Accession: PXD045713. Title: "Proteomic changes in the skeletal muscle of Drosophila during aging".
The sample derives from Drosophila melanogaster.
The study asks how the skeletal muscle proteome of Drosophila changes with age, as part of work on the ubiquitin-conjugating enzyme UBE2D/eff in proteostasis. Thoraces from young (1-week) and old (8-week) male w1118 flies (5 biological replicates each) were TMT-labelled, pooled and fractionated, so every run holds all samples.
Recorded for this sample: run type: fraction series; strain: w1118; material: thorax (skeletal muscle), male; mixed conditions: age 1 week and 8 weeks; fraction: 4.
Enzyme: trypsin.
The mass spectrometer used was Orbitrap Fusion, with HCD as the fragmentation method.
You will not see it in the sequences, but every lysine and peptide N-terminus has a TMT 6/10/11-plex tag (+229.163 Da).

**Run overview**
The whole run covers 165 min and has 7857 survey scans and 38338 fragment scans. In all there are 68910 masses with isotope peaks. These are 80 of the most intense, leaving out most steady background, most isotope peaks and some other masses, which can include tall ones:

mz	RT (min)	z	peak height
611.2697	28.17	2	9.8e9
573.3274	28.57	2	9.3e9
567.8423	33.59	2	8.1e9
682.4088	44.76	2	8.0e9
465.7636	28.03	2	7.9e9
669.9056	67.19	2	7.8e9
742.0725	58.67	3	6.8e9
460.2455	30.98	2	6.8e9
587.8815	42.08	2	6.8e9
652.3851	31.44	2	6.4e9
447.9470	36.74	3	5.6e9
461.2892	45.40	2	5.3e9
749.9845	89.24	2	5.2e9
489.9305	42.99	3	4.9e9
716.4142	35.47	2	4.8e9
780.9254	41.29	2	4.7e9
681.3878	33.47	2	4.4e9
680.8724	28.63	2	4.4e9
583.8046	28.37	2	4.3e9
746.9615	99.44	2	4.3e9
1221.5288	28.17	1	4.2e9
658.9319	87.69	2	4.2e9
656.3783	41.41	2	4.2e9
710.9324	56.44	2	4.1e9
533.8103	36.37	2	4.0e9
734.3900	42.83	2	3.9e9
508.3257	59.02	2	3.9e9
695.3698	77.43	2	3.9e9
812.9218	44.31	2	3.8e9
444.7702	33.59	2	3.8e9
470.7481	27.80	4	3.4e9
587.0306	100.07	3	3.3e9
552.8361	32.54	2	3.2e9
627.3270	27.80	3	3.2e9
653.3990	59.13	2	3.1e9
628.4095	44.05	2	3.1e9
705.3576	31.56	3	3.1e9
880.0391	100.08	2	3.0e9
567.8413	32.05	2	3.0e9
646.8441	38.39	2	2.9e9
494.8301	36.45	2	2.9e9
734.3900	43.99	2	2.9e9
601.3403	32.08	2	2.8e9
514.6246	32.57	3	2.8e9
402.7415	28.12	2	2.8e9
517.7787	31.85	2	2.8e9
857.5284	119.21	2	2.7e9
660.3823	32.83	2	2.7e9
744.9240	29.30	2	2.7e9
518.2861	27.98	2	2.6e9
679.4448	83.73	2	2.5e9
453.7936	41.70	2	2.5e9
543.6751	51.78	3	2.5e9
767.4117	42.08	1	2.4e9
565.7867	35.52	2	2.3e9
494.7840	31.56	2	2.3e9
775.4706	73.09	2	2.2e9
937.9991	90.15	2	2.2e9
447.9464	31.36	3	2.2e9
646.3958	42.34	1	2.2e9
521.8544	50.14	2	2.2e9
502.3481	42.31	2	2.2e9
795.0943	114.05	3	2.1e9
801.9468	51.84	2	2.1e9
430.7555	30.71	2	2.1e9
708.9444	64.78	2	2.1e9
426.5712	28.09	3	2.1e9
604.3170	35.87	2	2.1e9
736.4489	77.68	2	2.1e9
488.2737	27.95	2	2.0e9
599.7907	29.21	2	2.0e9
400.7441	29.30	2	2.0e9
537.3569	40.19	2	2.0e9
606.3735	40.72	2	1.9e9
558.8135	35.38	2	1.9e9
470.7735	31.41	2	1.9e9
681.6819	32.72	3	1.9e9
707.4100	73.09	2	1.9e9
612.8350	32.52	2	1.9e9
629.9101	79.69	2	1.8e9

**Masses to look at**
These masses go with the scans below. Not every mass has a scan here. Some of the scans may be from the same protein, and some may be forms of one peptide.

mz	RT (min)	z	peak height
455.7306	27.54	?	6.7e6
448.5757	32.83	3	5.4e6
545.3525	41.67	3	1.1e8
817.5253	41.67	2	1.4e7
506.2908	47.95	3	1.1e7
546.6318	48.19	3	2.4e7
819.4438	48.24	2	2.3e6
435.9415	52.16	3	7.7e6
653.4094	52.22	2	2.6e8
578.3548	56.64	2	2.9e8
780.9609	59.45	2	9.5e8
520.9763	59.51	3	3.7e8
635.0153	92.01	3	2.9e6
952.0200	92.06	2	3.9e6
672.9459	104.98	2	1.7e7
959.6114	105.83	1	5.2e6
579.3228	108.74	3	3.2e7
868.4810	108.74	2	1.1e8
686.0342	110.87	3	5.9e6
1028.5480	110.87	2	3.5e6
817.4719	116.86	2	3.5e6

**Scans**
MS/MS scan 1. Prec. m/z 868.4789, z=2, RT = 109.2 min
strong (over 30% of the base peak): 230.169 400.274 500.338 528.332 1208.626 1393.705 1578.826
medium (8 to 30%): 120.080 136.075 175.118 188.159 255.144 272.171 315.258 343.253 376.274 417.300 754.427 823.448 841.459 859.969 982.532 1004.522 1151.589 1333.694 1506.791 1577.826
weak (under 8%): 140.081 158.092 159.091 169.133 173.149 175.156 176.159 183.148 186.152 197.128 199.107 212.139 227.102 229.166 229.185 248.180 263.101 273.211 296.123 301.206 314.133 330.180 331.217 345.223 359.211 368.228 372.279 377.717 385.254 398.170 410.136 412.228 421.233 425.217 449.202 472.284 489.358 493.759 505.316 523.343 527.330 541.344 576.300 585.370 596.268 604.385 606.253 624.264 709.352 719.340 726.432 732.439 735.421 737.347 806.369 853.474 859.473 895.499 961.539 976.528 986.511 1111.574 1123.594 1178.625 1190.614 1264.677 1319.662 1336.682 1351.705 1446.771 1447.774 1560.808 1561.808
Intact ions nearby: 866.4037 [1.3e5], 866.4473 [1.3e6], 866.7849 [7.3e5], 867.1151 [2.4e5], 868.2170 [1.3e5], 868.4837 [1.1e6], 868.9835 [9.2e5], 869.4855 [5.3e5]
Call: LGQPESYFLSLPR 99%
Protein: FI04487p (Kyat, Q8SXC2)
Fragment annotation: 120.08 -> immonium F, 136.08 -> immonium Y, 158.09 -> y(1)-NH3, 175.12 -> y(1), 199.11 -> internal-PE-CO, 227.10 -> internal-PE, 230.17 -> tag ion, 255.14 -> y(2)-NH3, 272.17 -> y(2), 296.12 -> internal-PES-H2O, 314.13 -> internal-PES, 315.26 -> a(1), 343.25 -> b(1), 368.23 -> y(3)-NH3, 372.28 -> a(2), 385.25 -> y(3), 398.17 -> internal-SYF, 400.27 -> b(2), 472.28 -> y(4), 500.34 -> a(3), 528.33 -> b(3), 585.37 -> y(5), 624.26 -> internal-PESYF, 726.43 -> a(5), 732.44 -> y(6), 737.35 -> internal-PESYFL, 754.43 -> b(5), 823.45 -> b(6)-H2O, 841.46 -> b(6), 859.47 -> prec-H2O++, 859.97 -> prec-NH3++, 895.50 -> y(7), 976.53 -> a(7), 982.53 -> y(8), 986.51 -> b(7)-H2O, 1004.52 -> b(7), 1111.57 -> y(9), 1123.59 -> a(8), 1151.59 -> b(8), 1190.61 -> y(10)-H2O, 1208.63 -> y(10), 1264.68 -> b(9), 1319.66 -> y(11)-NH3, 1333.69 -> b(10)-H2O, 1336.68 -> y(11), 1351.71 -> b(10), 1393.71 -> y(12), 1446.77 -> b(11)-H2O, 1447.77 -> b(11)-NH3

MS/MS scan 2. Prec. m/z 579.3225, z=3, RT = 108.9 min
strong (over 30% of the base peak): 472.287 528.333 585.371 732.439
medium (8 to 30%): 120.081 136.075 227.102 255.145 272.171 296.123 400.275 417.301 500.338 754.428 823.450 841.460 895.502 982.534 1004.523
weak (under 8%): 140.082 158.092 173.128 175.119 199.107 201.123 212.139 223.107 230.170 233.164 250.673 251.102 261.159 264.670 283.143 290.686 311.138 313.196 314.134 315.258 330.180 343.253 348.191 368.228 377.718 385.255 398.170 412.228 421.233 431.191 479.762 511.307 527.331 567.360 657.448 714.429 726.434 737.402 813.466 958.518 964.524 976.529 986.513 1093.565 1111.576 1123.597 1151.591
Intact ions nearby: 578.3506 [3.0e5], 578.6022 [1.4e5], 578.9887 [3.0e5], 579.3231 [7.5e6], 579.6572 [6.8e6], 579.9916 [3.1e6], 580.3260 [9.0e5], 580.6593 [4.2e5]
Same neutral mass as scan 1, at another charge and at about the same time. Recurring here: that scan's y(2), y(3), y(4), y(5), y(6), y(7), y(8) and y(9).
Call: LGQPESYFLSLPR 99%
Protein: FI04487p (Kyat, Q8SXC2)
Fragment annotation: 120.08 -> immonium F, 136.08 -> immonium Y, 158.09 -> y(1)-NH3, 173.13 -> internal-LS-CO, 175.12 -> y(1), 199.11 -> internal-PE-CO, 201.12 -> internal-LS, 223.11 -> internal-SY-CO, 227.10 -> internal-PE, 230.17 -> tag ion, 233.16 -> internal-FL-CO, 251.10 -> internal-SY, 255.15 -> y(2)-NH3, 261.16 -> internal-FL, 272.17 -> y(2), 283.14 -> internal-YF-CO, 296.12 -> internal-PES-H2O, 311.14 -> internal-YF, 314.13 -> internal-PES, 315.26 -> a(1), 330.18 -> internal-FLS-H2O, 343.25 -> b(1), 348.19 -> internal-FLS, 368.23 -> y(3)-NH3, 385.26 -> y(3), 398.17 -> internal-SYF, 400.28 -> b(2), 472.29 -> y(4), 500.34 -> a(3), 511.31 -> b(3)-NH3, 528.33 -> b(3), 567.36 -> y(5)-H2O, 585.37 -> y(5), 714.43 -> y(6)-H2O, 726.43 -> a(5), 732.44 -> y(6), 737.40 -> b(5)-NH3, 754.43 -> b(5), 813.47 -> a(6), 823.45 -> b(6)-H2O, 841.46 -> b(6), 895.50 -> y(7), 964.52 -> y(8)-H2O, 976.53 -> a(7), 982.53 -> y(8), 986.51 -> b(7)-H2O, 1004.52 -> b(7), 1093.57 -> y(9)-H2O, 1111.58 -> y(9), 1123.60 -> a(8), 1151.59 -> b(8)

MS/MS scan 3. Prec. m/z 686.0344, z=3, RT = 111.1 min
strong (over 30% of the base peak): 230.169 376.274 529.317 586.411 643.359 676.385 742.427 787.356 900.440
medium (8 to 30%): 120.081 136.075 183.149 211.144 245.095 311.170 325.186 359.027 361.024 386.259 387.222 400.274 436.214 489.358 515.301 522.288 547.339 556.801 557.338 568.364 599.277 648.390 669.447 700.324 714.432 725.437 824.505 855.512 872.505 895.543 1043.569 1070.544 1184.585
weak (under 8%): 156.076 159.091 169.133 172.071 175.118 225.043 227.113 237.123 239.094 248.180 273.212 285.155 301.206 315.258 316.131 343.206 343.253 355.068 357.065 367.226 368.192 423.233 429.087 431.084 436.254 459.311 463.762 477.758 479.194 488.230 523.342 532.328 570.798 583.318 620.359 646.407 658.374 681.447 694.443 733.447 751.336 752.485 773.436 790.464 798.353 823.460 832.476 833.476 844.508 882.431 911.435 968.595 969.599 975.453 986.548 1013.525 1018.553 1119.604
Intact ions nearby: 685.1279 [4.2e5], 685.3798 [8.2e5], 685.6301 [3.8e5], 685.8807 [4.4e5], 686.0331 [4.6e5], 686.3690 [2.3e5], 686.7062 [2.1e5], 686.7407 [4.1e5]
Call: AVEFPVNGLLSTYSSSR 99%
Protein: BcDNA.GH06032 (BcDNA.GH06032, Q9Y139)
Fragment annotation: 120.08 -> immonium F, 136.08 -> immonium Y, 175.12 -> y(1), 230.17 -> tag ion, 273.21 -> a(1), 285.16 -> internal-NGL, 301.21 -> b(1), 311.17 -> internal-PVN, 368.19 -> internal-PVNG, 400.27 -> b(2), 436.21 -> y(4), 529.32 -> b(3), 599.28 -> y(5), 648.39 -> a(4), 658.37 -> b(4)-H2O, 676.39 -> b(4), 700.32 -> y(6), 773.44 -> b(5), 787.36 -> y(7), 844.51 -> a(6), 872.51 -> b(6), 882.43 -> y(8)-H2O, 900.44 -> y(8), 986.55 -> b(7), 1013.53 -> y(9), 1043.57 -> b(8), 1070.54 -> y(10), 1184.59 -> y(11)

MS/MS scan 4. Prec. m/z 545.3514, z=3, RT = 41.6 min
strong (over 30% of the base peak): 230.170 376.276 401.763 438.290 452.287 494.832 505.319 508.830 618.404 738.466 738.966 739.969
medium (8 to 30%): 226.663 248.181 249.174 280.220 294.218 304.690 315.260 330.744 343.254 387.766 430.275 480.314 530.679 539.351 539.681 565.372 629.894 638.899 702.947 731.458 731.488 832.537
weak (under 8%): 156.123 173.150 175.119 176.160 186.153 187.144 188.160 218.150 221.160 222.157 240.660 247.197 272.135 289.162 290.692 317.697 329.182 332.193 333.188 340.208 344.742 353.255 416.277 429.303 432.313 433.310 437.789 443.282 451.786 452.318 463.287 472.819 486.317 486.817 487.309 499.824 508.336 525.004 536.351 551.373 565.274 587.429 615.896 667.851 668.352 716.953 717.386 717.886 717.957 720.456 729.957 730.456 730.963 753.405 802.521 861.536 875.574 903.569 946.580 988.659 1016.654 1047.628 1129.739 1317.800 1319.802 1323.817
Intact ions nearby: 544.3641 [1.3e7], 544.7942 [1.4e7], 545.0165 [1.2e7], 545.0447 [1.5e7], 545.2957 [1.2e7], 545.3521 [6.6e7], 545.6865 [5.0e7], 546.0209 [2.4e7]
Call: KTNTILEK 99%
Protein: D.melanogaster coding region cloned by GAL4 enhancer trap line (Chchd3, Q24269)
Fragment annotation: 230.17 -> tag ion, 294.22 -> b(1)++, 329.18 -> internal-NTI, 344.74 -> b(2)++, 376.28 -> y(1), 401.76 -> b(3)++, 443.28 -> b(4)-H2O++, 452.29 -> b(4)++, 487.31 -> y(2)-H2O, 499.82 -> b(5)-H2O++, 505.32 -> y(2), 508.83 -> b(5)++, 539.35 -> prec-H2O+++, 539.68 -> prec-NH3+++, 565.37 -> b(6)++, 587.43 -> b(1), 618.40 -> y(3), 629.89 -> b(7)++, 731.49 -> y(4), 802.52 -> b(3), 832.54 -> y(5), 875.57 -> a(4), 903.57 -> b(4), 946.58 -> y(6), 988.66 -> a(5), 1016.65 -> b(5), 1047.63 -> y(7), 1129.74 -> b(6)

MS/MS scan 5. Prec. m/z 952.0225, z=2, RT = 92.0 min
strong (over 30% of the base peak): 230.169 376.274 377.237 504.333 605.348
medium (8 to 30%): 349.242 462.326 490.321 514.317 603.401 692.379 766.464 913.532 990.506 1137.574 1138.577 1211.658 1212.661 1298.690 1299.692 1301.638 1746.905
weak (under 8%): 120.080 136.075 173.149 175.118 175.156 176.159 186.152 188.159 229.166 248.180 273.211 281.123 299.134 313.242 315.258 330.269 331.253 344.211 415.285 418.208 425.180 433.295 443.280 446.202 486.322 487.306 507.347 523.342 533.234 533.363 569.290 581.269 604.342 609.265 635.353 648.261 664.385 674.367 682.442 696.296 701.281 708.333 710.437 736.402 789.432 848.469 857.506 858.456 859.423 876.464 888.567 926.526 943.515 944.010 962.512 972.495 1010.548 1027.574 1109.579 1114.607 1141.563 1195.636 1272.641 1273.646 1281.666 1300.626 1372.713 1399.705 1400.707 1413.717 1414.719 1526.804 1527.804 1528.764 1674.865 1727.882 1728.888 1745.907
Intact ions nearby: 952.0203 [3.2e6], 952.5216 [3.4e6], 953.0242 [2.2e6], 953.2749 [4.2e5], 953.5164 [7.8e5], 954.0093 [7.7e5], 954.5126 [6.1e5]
Call: FIDSPSNFYVQK 99%
Protein: Protein tudor (tud, P25823)
Fragment annotation: 120.08 -> immonium F, 136.08 -> immonium Y, 230.17 -> tag ion, 281.12 -> internal-PSN-H2O, 299.13 -> internal-PSN, 349.24 -> a(1), 376.27 -> y(1), 377.24 -> b(1), 425.18 -> internal-NFY, 446.20 -> internal-PSNF, 462.33 -> a(2), 486.32 -> y(2)-H2O, 487.31 -> y(2)-NH3, 490.32 -> b(2), 504.33 -> y(2), 603.40 -> y(3), 605.35 -> b(3), 609.27 -> internal-PSNFY, 664.39 -> a(4), 674.37 -> b(4)-H2O, 692.38 -> b(4), 708.33 -> internal-PSNFYV, 766.46 -> y(4), 789.43 -> b(5), 848.47 -> a(6), 858.46 -> b(6)-H2O, 876.46 -> b(6), 913.53 -> y(5), 962.51 -> a(7), 972.50 -> b(7)-H2O, 990.51 -> b(7), 1010.55 -> y(6)-NH3, 1027.57 -> y(6), 1109.58 -> a(8), 1114.61 -> y(7), 1137.57 -> b(8), 1138.58 -> b(8) M+1, 1211.66 -> y(8), 1212.66 -> y(8) M+1, 1272.64 -> a(9), 1273.65 -> a(9) M+1, 1281.67 -> y(9)-NH3, 1298.69 -> y(9), 1299.69 -> y(9) M+1, 1300.63 -> b(9), 1301.64 -> b(9) M+1, 1399.71 -> b(10), 1413.72 -> y(10), 1414.72 -> y(10) M+1, 1526.80 -> y(11), 1527.80 -> y(11) M+1

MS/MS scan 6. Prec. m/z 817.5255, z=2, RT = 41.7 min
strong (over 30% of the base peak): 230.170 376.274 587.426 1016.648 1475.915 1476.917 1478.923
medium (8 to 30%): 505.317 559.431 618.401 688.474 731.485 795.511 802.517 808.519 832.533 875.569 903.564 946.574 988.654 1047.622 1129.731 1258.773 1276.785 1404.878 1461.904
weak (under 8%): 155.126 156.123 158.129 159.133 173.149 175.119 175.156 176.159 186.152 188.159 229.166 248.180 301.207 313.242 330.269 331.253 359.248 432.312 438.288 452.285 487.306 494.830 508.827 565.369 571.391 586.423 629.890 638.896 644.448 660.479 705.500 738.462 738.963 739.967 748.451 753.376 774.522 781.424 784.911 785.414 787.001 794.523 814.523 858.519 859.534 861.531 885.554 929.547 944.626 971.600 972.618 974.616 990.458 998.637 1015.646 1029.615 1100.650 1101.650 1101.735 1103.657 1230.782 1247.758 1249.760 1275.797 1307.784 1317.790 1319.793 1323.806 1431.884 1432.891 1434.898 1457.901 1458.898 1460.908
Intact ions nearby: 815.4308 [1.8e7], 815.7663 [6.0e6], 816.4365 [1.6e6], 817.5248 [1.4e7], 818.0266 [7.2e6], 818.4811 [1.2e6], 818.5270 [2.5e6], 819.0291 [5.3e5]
The same neutral mass as scan 4, in a different charge state and at about the same time. The peaks in common include scan 4's b(7)++, y(1), y(2), y(3), y(4), y(5), y(6) and y(7).
Call: KTNTILEK 99%
Protein: D.melanogaster coding region cloned by GAL4 enhancer trap line (Chchd3, Q24269)
Fragment annotation: 230.17 -> tag ion, 359.25 -> y(1)-NH3, 376.27 -> y(1), 452.29 -> b(4)++, 487.31 -> y(2)-H2O, 505.32 -> y(2), 508.83 -> b(5)++, 559.43 -> a(1), 565.37 -> b(6)++, 587.43 -> b(1), 618.40 -> y(3), 629.89 -> b(7)++, 660.48 -> a(2), 688.47 -> b(2), 731.49 -> y(4), 774.52 -> a(3), 802.52 -> b(3), 808.52 -> prec-H2O++, 814.52 -> y(5)-H2O, 832.53 -> y(5), 875.57 -> a(4), 885.55 -> b(4)-H2O, 903.56 -> b(4), 929.55 -> y(6)-NH3, 946.57 -> y(6), 988.65 -> a(5), 998.64 -> b(5)-H2O, 1016.65 -> b(5), 1029.62 -> y(7)-H2O, 1047.62 -> y(7), 1101.74 -> a(6), 1129.73 -> b(6), 1230.78 -> a(7), 1258.77 -> b(7)

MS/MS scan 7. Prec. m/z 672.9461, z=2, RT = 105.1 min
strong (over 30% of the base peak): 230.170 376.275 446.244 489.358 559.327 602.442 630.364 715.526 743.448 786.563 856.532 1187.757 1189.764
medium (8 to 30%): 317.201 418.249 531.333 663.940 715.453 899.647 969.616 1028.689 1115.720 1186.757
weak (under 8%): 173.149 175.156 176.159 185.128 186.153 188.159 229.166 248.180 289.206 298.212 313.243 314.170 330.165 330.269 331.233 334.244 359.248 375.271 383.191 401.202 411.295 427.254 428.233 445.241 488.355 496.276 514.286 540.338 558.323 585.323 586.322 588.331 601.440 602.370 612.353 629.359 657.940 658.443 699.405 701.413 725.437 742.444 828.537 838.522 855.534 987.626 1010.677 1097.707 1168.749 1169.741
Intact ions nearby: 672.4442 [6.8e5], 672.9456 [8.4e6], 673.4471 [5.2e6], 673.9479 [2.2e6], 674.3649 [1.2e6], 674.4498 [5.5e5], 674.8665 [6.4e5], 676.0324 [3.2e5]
Call: SELALILK 99%
Protein: Protein krasavietz (kra, Q9VNE2)
Fragment annotation: 185.13 -> internal-LA, 230.17 -> tag ion, 289.21 -> a(1), 298.21 -> internal-LAL, 314.17 -> internal-ELA, 317.20 -> b(1), 359.25 -> y(1)-NH3, 376.28 -> y(1), 411.30 -> internal-LALI, 418.25 -> a(2), 427.25 -> internal-ELAL, 428.23 -> b(2)-H2O, 446.24 -> b(2), 489.36 -> y(2), 531.33 -> a(3), 559.33 -> b(3), 602.37 -> a(4), 602.44 -> y(3), 612.35 -> b(4)-H2O, 630.36 -> b(4), 663.94 -> prec-H2O++, 715.45 -> a(5), 715.53 -> y(4), 725.44 -> b(5)-H2O, 743.45 -> b(5), 786.56 -> y(5), 828.54 -> a(6), 838.52 -> b(6)-H2O, 856.53 -> b(6), 899.65 -> y(6), 969.62 -> b(7), 1010.68 -> y(7)-H2O, 1028.69 -> y(7)

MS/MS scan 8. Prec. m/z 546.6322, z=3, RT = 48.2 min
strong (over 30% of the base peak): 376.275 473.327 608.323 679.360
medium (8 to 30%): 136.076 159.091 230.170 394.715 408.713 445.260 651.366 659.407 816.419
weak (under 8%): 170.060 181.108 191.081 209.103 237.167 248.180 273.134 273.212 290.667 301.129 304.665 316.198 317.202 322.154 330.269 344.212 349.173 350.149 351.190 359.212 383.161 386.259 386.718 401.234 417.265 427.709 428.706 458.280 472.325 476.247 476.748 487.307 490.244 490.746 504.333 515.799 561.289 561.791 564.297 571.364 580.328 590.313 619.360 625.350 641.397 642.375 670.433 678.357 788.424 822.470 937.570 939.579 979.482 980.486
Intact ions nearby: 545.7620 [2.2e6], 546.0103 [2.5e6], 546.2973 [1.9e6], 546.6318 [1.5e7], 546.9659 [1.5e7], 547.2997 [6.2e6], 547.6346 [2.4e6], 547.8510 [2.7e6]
Call: NTYAHYWPK 99%
Protein: Uncharacterized protein, isoform D (Dmel\CG18135, Q86BI9)
Fragment annotation: 136.08 -> immonium Y, 159.09 -> immonium W, 181.11 -> internal-AH-CO, 209.10 -> internal-AH, 230.17 -> tag ion, 237.17 -> y(2)++, 273.13 -> internal-HY-CO, 301.13 -> internal-HY, 322.15 -> internal-YW-CO, 344.21 -> b(1), 350.15 -> internal-YW, 376.28 -> y(1), 408.71 -> b(5)++, 417.27 -> a(2), 445.26 -> b(2), 473.33 -> y(2), 490.24 -> b(6)++, 490.75 -> b(6)++ M+1, 580.33 -> a(3), 590.31 -> b(3)-H2O, 608.32 -> b(3), 641.40 -> y(3)-H2O, 642.38 -> y(3)-NH3, 651.37 -> a(4), 659.41 -> y(3), 679.36 -> b(4), 788.42 -> a(5), 816.42 -> b(5), 822.47 -> y(4), 979.48 -> b(6), 980.49 -> b(6) M+1

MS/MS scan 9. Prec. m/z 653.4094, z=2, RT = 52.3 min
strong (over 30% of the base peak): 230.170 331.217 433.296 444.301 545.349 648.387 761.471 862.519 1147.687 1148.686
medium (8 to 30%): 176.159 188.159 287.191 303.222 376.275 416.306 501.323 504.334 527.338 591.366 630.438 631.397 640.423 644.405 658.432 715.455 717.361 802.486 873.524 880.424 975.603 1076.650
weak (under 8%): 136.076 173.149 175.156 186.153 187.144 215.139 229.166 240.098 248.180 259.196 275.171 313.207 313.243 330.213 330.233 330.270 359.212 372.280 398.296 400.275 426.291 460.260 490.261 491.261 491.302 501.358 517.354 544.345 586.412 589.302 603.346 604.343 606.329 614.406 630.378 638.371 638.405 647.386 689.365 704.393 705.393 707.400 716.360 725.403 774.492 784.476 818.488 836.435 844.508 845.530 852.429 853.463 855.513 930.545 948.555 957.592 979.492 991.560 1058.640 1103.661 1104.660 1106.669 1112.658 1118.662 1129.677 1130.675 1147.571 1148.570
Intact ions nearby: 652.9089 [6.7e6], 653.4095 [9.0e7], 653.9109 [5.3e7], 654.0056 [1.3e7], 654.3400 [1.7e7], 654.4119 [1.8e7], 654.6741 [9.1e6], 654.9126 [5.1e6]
Call: TITLGSAGK 99%
Protein: FI04487p (Kyat, Q8SXC2)
Fragment annotation: 187.14 -> internal-IT-CO, 215.14 -> internal-IT, 230.17 -> tag ion, 303.22 -> a(1), 331.22 -> b(1), 376.28 -> y(1), 416.31 -> a(2), 426.29 -> b(2)-H2O, 433.30 -> y(2), 444.30 -> b(2), 504.33 -> y(3), 517.35 -> a(3), 527.34 -> b(3)-H2O, 545.35 -> b(3), 591.37 -> y(4), 630.38 -> y(5)-H2O, 630.44 -> a(4), 640.42 -> b(4)-H2O, 644.41 -> prec-H2O++, 648.39 -> y(5), 658.43 -> b(4), 715.46 -> b(5), 761.47 -> y(6), 774.49 -> a(6), 784.48 -> b(6)-H2O, 802.49 -> b(6), 844.51 -> y(7)-H2O, 845.53 -> a(7), 855.51 -> b(7)-H2O, 862.52 -> y(7), 873.52 -> b(7), 930.55 -> b(8), 957.59 -> y(8)-H2O, 975.60 -> y(8)

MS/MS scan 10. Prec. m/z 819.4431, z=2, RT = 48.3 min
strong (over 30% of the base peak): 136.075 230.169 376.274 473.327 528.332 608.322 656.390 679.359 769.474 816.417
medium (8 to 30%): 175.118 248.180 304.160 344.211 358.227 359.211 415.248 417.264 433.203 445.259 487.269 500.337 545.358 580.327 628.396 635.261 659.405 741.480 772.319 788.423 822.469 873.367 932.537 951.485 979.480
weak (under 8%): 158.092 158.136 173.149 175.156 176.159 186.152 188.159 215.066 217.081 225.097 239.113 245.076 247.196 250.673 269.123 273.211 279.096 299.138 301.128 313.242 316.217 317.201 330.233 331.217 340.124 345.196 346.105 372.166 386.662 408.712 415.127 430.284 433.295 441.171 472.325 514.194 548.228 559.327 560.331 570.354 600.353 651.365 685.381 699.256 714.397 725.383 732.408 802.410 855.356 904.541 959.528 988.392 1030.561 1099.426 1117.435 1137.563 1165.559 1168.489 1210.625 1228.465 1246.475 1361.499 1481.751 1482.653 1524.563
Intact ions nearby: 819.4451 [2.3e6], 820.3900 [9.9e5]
The same neutral mass as scan 8, in a different charge state and at about the same time. The peaks in common include that scan's b(4), b(5), b(5)++, b(6), y(1), y(2), y(3) and y(4).
Call: NTYAHYWPK 99%
Protein: Uncharacterized protein, isoform D (Dmel\CG18135, Q86BI9)
Fragment annotation: 136.08 -> immonium Y, 230.17 -> tag ion, 316.22 -> a(1), 344.21 -> b(1), 372.17 -> internal-YAH, 376.27 -> y(1), 408.71 -> b(5)++, 417.26 -> a(2), 445.26 -> b(2), 473.33 -> y(2), 580.33 -> a(3), 608.32 -> b(3), 651.37 -> a(4), 659.41 -> y(3), 679.36 -> b(4), 788.42 -> a(5), 816.42 -> b(5), 822.47 -> y(4), 951.49 -> a(6), 959.53 -> y(5), 979.48 -> b(6), 1030.56 -> y(6), 1137.56 -> a(7), 1165.56 -> b(7)

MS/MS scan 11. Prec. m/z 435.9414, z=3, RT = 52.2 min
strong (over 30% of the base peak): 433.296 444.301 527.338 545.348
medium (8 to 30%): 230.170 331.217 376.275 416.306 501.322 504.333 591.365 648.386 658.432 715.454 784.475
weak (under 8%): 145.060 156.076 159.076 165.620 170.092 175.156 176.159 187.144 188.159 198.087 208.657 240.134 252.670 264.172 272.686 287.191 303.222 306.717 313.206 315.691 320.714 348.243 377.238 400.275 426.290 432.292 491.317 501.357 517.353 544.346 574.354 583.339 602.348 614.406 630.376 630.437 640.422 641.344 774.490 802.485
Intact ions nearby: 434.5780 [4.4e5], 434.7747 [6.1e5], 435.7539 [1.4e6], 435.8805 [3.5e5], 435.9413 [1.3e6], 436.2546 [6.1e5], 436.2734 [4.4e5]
Same neutral mass as scan 9, at another charge and at about the same time. The peaks in common include that scan's b(4), b(5), b(6), y(1), y(2), y(3), y(4) and y(5).
Call: TITLGSAGK 99%
Protein: FI04487p (Kyat, Q8SXC2)
Fragment annotation: 145.06 -> internal-GS, 159.08 -> internal-SA, 230.17 -> tag ion, 252.67 -> y(3)++, 303.22 -> a(1), 315.69 -> y(5)-H2O++, 331.22 -> b(1), 376.28 -> y(1), 416.31 -> a(2), 426.29 -> b(2)-H2O, 433.30 -> y(2), 444.30 -> b(2), 504.33 -> y(3), 517.35 -> a(3), 527.34 -> b(3)-H2O, 545.35 -> b(3), 591.37 -> y(4), 630.38 -> y(5)-H2O, 630.44 -> a(4), 640.42 -> b(4)-H2O, 648.39 -> y(5), 658.43 -> b(4), 715.45 -> b(5), 774.49 -> a(6), 784.48 -> b(6)-H2O, 802.49 -> b(6)

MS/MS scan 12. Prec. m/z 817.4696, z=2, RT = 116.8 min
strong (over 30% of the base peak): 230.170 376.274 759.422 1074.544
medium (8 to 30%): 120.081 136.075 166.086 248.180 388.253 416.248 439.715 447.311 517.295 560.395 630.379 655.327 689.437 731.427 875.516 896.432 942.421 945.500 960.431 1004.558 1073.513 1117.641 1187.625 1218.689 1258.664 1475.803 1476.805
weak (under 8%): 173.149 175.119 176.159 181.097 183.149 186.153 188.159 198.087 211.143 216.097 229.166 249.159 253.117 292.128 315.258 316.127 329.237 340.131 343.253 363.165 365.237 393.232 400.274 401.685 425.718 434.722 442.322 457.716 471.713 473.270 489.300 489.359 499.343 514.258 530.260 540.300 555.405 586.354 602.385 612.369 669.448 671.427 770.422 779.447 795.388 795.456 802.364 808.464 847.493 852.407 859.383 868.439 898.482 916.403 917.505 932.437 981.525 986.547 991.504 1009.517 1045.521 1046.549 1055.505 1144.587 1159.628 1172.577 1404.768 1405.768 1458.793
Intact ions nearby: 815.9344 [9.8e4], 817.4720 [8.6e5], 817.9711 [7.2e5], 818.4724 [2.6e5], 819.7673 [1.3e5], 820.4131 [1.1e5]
Call: WTLEWELAK 99%
Protein: Geranylgeranyl transferase type-2 subunit alpha (RabGGTa, Q9VN77)
Fragment annotation: 230.17 -> tag ion, 316.13 -> internal-EW, 376.27 -> y(1), 388.25 -> a(1), 416.25 -> b(1), 447.31 -> y(2), 489.30 -> a(2), 517.30 -> b(2), 530.26 -> internal-TLEW, 560.40 -> y(3), 602.39 -> a(3), 612.37 -> b(3)-H2O, 630.38 -> b(3), 671.43 -> y(4)-H2O, 689.44 -> y(4), 731.43 -> a(4), 759.42 -> b(4), 808.46 -> prec-H2O++, 875.52 -> y(5), 917.51 -> a(5), 945.50 -> b(5), 986.55 -> y(6)-H2O, 1004.56 -> y(6), 1046.55 -> a(6), 1074.54 -> b(6), 1117.64 -> y(7), 1159.63 -> a(7), 1187.63 -> b(7), 1218.69 -> y(8), 1258.66 -> b(8)

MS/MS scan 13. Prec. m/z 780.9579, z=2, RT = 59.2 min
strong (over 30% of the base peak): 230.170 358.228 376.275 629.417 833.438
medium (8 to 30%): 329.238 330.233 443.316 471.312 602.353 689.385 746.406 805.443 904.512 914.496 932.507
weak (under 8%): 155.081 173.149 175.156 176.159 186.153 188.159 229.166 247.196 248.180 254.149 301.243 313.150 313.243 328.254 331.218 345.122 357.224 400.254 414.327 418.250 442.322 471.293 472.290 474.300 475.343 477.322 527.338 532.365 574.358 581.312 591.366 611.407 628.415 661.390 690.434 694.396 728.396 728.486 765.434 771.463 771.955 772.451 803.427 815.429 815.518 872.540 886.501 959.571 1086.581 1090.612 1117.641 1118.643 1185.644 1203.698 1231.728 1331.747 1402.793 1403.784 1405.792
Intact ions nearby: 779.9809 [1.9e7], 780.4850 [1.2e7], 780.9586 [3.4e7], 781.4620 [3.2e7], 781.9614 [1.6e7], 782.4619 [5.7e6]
Call: TSYIAASYVK 90%
Protein: folate gamma-glutamyl hydrolase (l(3)72Dp, Q5BIC6)
Fragment annotation: 230.17 -> tag ion, 331.22 -> b(1), 376.28 -> y(1), 418.25 -> b(2), 475.34 -> y(2), 581.31 -> b(3), 694.40 -> b(4), 765.43 -> b(5), 771.96 -> prec-H2O++, 772.45 -> prec-H2O++ M+1, 1185.64 -> b(9)

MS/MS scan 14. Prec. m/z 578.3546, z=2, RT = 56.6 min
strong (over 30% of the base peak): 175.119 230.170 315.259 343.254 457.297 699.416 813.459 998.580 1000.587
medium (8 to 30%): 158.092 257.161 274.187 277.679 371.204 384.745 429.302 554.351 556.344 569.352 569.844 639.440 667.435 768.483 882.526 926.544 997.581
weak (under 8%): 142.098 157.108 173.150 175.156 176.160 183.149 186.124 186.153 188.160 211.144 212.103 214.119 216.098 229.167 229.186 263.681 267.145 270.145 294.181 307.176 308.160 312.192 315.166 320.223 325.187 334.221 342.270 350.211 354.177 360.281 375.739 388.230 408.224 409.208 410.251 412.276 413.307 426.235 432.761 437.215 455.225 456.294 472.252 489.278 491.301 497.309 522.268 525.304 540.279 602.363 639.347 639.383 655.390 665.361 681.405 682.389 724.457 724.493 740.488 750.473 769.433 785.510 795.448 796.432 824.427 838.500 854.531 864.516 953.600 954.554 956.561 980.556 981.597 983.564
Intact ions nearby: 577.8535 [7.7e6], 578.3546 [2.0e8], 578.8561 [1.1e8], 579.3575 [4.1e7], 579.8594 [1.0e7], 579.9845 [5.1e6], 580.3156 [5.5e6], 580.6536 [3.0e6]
Call: LNPLTNVR 99%
Protein: Large ribosomal subunit protein uL4 (RpL4, P09180)
Fragment annotation: 157.11 -> y(1)-H2O, 158.09 -> y(1)-NH3, 175.12 -> y(1), 183.15 -> internal-PL-CO, 186.12 -> internal-NV-CO, 211.14 -> internal-PL, 212.10 -> internal-NP, 214.12 -> internal-NV, 216.10 -> internal-TN, 230.17 -> tag ion, 257.16 -> y(2)-NH3, 274.19 -> y(2), 294.18 -> internal-PLT-H2O, 312.19 -> internal-PLT, 315.17 -> internal-TNV, 315.26 -> a(1), 325.19 -> internal-NPL, 343.25 -> b(1), 350.21 -> y(6)++, 371.20 -> y(3)-NH3, 388.23 -> y(3), 426.24 -> internal-NPLT, 429.30 -> a(2), 457.30 -> b(2), 472.25 -> y(4)-NH3, 489.28 -> y(4), 525.30 -> internal-PLTNV, 554.35 -> b(3), 569.35 -> prec-H2O++, 569.84 -> prec-NH3++, 602.36 -> y(5), 639.44 -> a(4), 667.44 -> b(4), 681.41 -> y(6)-H2O, 682.39 -> y(6)-NH3, 699.42 -> y(6), 740.49 -> a(5), 750.47 -> b(5)-H2O, 768.48 -> b(5), 795.45 -> y(7)-H2O, 796.43 -> y(7)-NH3, 813.46 -> y(7), 854.53 -> a(6), 864.52 -> b(6)-H2O, 882.53 -> b(6), 953.60 -> a(7), 981.60 -> b(7)

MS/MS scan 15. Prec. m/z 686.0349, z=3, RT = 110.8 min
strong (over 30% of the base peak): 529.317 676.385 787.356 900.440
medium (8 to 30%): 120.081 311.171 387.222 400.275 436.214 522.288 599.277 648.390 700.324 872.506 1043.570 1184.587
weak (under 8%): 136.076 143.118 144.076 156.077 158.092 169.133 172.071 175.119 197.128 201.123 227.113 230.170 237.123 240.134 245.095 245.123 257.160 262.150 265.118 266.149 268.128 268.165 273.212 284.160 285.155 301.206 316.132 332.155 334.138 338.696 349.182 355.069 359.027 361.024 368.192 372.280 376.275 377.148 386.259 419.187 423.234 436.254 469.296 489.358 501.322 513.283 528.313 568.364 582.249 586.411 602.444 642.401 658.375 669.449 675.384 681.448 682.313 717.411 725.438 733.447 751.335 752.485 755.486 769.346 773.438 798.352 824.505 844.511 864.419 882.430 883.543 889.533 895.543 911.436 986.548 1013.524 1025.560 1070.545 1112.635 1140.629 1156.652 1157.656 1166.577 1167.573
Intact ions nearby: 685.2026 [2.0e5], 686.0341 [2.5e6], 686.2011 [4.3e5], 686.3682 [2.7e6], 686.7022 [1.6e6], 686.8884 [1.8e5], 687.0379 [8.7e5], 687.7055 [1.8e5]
Same precursor as scan 3 and at about the same time. Recurring here: scan 3's y(4), y(5), y(6), y(7), y(8), y(9), y(10) and y(11).
Call: AVEFPVNGLLSTYSSSR 99%
Protein: BcDNA.GH06032 (BcDNA.GH06032, Q9Y139)
Fragment annotation: 120.08 -> immonium F, 136.08 -> immonium Y, 144.08 -> internal-NG-CO, 158.09 -> y(1)-NH3, 169.13 -> internal-PV-CO, 172.07 -> internal-NG, 175.12 -> y(1), 197.13 -> internal-PV, 201.12 -> internal-LS, 230.17 -> tag ion, 237.12 -> internal-TY-CO, 245.12 -> y(2)-NH3, 262.15 -> y(2), 265.12 -> internal-TY, 273.21 -> a(1), 285.16 -> internal-NGL, 301.21 -> b(1), 311.17 -> internal-PVN, 332.16 -> y(3)-NH3, 349.18 -> y(3), 368.19 -> internal-PVNG, 372.28 -> a(2), 400.28 -> b(2), 419.19 -> y(4)-NH3, 436.21 -> y(4), 501.32 -> a(3), 529.32 -> b(3), 582.25 -> y(5)-NH3, 599.28 -> y(5), 648.39 -> a(4), 658.38 -> b(4)-H2O, 676.39 -> b(4), 682.31 -> y(6)-H2O, 700.32 -> y(6), 769.35 -> y(7)-H2O, 773.44 -> b(5), 787.36 -> y(7), 844.51 -> a(6), 872.51 -> b(6), 882.43 -> y(8)-H2O, 900.44 -> y(8), 986.55 -> b(7), 1013.52 -> y(9), 1025.56 -> b(8)-H2O, 1043.57 -> b(8), 1070.55 -> y(10), 1156.65 -> b(9), 1157.66 -> b(9) M+1, 1166.58 -> y(11)-H2O, 1184.59 -> y(11)

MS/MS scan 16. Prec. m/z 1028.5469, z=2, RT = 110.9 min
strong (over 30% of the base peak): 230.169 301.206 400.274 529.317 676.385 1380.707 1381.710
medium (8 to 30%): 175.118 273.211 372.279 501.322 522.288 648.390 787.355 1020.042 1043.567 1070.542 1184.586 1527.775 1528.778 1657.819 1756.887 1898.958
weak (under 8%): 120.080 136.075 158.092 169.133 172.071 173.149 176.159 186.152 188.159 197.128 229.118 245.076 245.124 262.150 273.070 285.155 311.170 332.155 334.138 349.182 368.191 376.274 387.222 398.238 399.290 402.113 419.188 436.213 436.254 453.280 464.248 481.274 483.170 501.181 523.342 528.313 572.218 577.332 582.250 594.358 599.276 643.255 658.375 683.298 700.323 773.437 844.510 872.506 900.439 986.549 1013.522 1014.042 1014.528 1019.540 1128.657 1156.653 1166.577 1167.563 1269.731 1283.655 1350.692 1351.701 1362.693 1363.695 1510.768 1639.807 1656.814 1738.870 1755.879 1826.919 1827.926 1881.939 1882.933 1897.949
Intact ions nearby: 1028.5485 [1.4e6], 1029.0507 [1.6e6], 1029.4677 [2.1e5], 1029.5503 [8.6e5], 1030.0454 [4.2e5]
Same neutral mass as scan 3, in a different charge state and at about the same time. Recurring here: scan 3's y(4), y(5), y(6), y(7), y(8), y(9), y(10) and y(11).
Call: AVEFPVNGLLSTYSSSR 99%
Protein: BcDNA.GH06032 (BcDNA.GH06032, Q9Y139)
Fragment annotation: 120.08 -> immonium F, 136.08 -> immonium Y, 158.09 -> y(1)-NH3, 169.13 -> internal-PV-CO, 172.07 -> internal-NG, 175.12 -> y(1), 197.13 -> internal-PV, 229.12 -> internal-VE, 230.17 -> tag ion, 245.12 -> y(2)-NH3, 262.15 -> y(2), 273.21 -> a(1), 285.16 -> internal-NGL, 301.21 -> b(1), 311.17 -> internal-PVN, 332.16 -> y(3)-NH3, 349.18 -> y(3), 368.19 -> internal-PVNG, 372.28 -> a(2), 398.24 -> internal-NGLL, 400.27 -> b(2), 419.19 -> y(4)-NH3, 436.21 -> y(4), 481.27 -> internal-PVNGL, 501.32 -> a(3), 529.32 -> b(3), 582.25 -> y(5)-NH3, 594.36 -> internal-PVNGLL, 599.28 -> y(5), 648.39 -> a(4), 658.38 -> b(4)-H2O, 676.39 -> b(4), 683.30 -> y(6)-NH3, 700.32 -> y(6), 773.44 -> b(5), 787.36 -> y(7), 844.51 -> a(6), 872.51 -> b(6), 900.44 -> y(8), 986.55 -> b(7), 1013.52 -> y(9), 1014.53 -> y(9) M+1, 1019.54 -> prec-H2O++, 1043.57 -> b(8), 1070.54 -> y(10), 1128.66 -> a(9), 1156.65 -> b(9), 1166.58 -> y(11)-H2O, 1167.56 -> y(11)-NH3, 1184.59 -> y(11), 1269.73 -> b(10), 1283.66 -> y(12), 1362.69 -> y(13)-H2O, 1363.70 -> y(13)-H2O M+1, 1380.71 -> y(13), 1381.71 -> y(13) M+1, 1527.78 -> y(14), 1528.78 -> y(14) M+1, 1656.81 -> y(15), 1738.87 -> y(16)-NH3, 1755.88 -> y(16), 1756.89 -> y(16) M+1

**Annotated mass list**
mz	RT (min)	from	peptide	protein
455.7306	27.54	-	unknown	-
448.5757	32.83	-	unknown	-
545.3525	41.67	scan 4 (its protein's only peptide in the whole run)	KTNTILEK	Chchd3 (rests on one peptide)
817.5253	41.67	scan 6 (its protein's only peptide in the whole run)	KTNTILEK	Chchd3 (rests on one peptide)
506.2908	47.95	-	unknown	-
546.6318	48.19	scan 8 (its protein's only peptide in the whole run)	NTYAHYWPK	Uncharacterized protein, isoform D (Q86BI9) (rests on one peptide)
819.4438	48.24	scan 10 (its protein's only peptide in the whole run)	NTYAHYWPK	Uncharacterized protein, isoform D (Q86BI9) (rests on one peptide)
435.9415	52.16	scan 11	TITLGSAGK	Kyat
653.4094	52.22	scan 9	TITLGSAGK	Kyat
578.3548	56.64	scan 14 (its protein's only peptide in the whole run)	LNPLTNVR	RpL4 (rests on one peptide)
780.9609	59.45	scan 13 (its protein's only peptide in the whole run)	TSYIAASYVK	l(3)72Dp (rests on one peptide)
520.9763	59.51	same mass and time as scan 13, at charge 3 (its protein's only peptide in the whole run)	TSYIAASYVK	l(3)72Dp (rests on one peptide)
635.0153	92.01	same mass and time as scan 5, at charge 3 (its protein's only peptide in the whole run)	FIDSPSNFYVQK	tud (rests on one peptide)
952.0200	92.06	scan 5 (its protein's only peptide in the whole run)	FIDSPSNFYVQK	tud (rests on one peptide)
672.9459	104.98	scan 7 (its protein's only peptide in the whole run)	SELALILK	kra (rests on one peptide)
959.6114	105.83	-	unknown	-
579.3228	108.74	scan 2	LGQPESYFLSLPR	Kyat
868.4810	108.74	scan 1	LGQPESYFLSLPR	Kyat
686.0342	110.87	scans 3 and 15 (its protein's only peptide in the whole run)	AVEFPVNGLLSTYSSSR	BcDNA.GH06032 (Q9Y139) (rests on one peptide)
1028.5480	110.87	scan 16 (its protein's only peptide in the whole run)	AVEFPVNGLLSTYSSSR	BcDNA.GH06032 (Q9Y139) (rests on one peptide)
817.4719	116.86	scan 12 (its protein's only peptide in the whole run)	WTLEWELAK	RabGGTa (rests on one peptide)

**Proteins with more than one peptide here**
- Scans 1, 2, 9 and 11: 2 peptides of FI04487p (Kyat, Q8SXC2). These scans cover residues 271-279 and 331-343 of its 450 residues.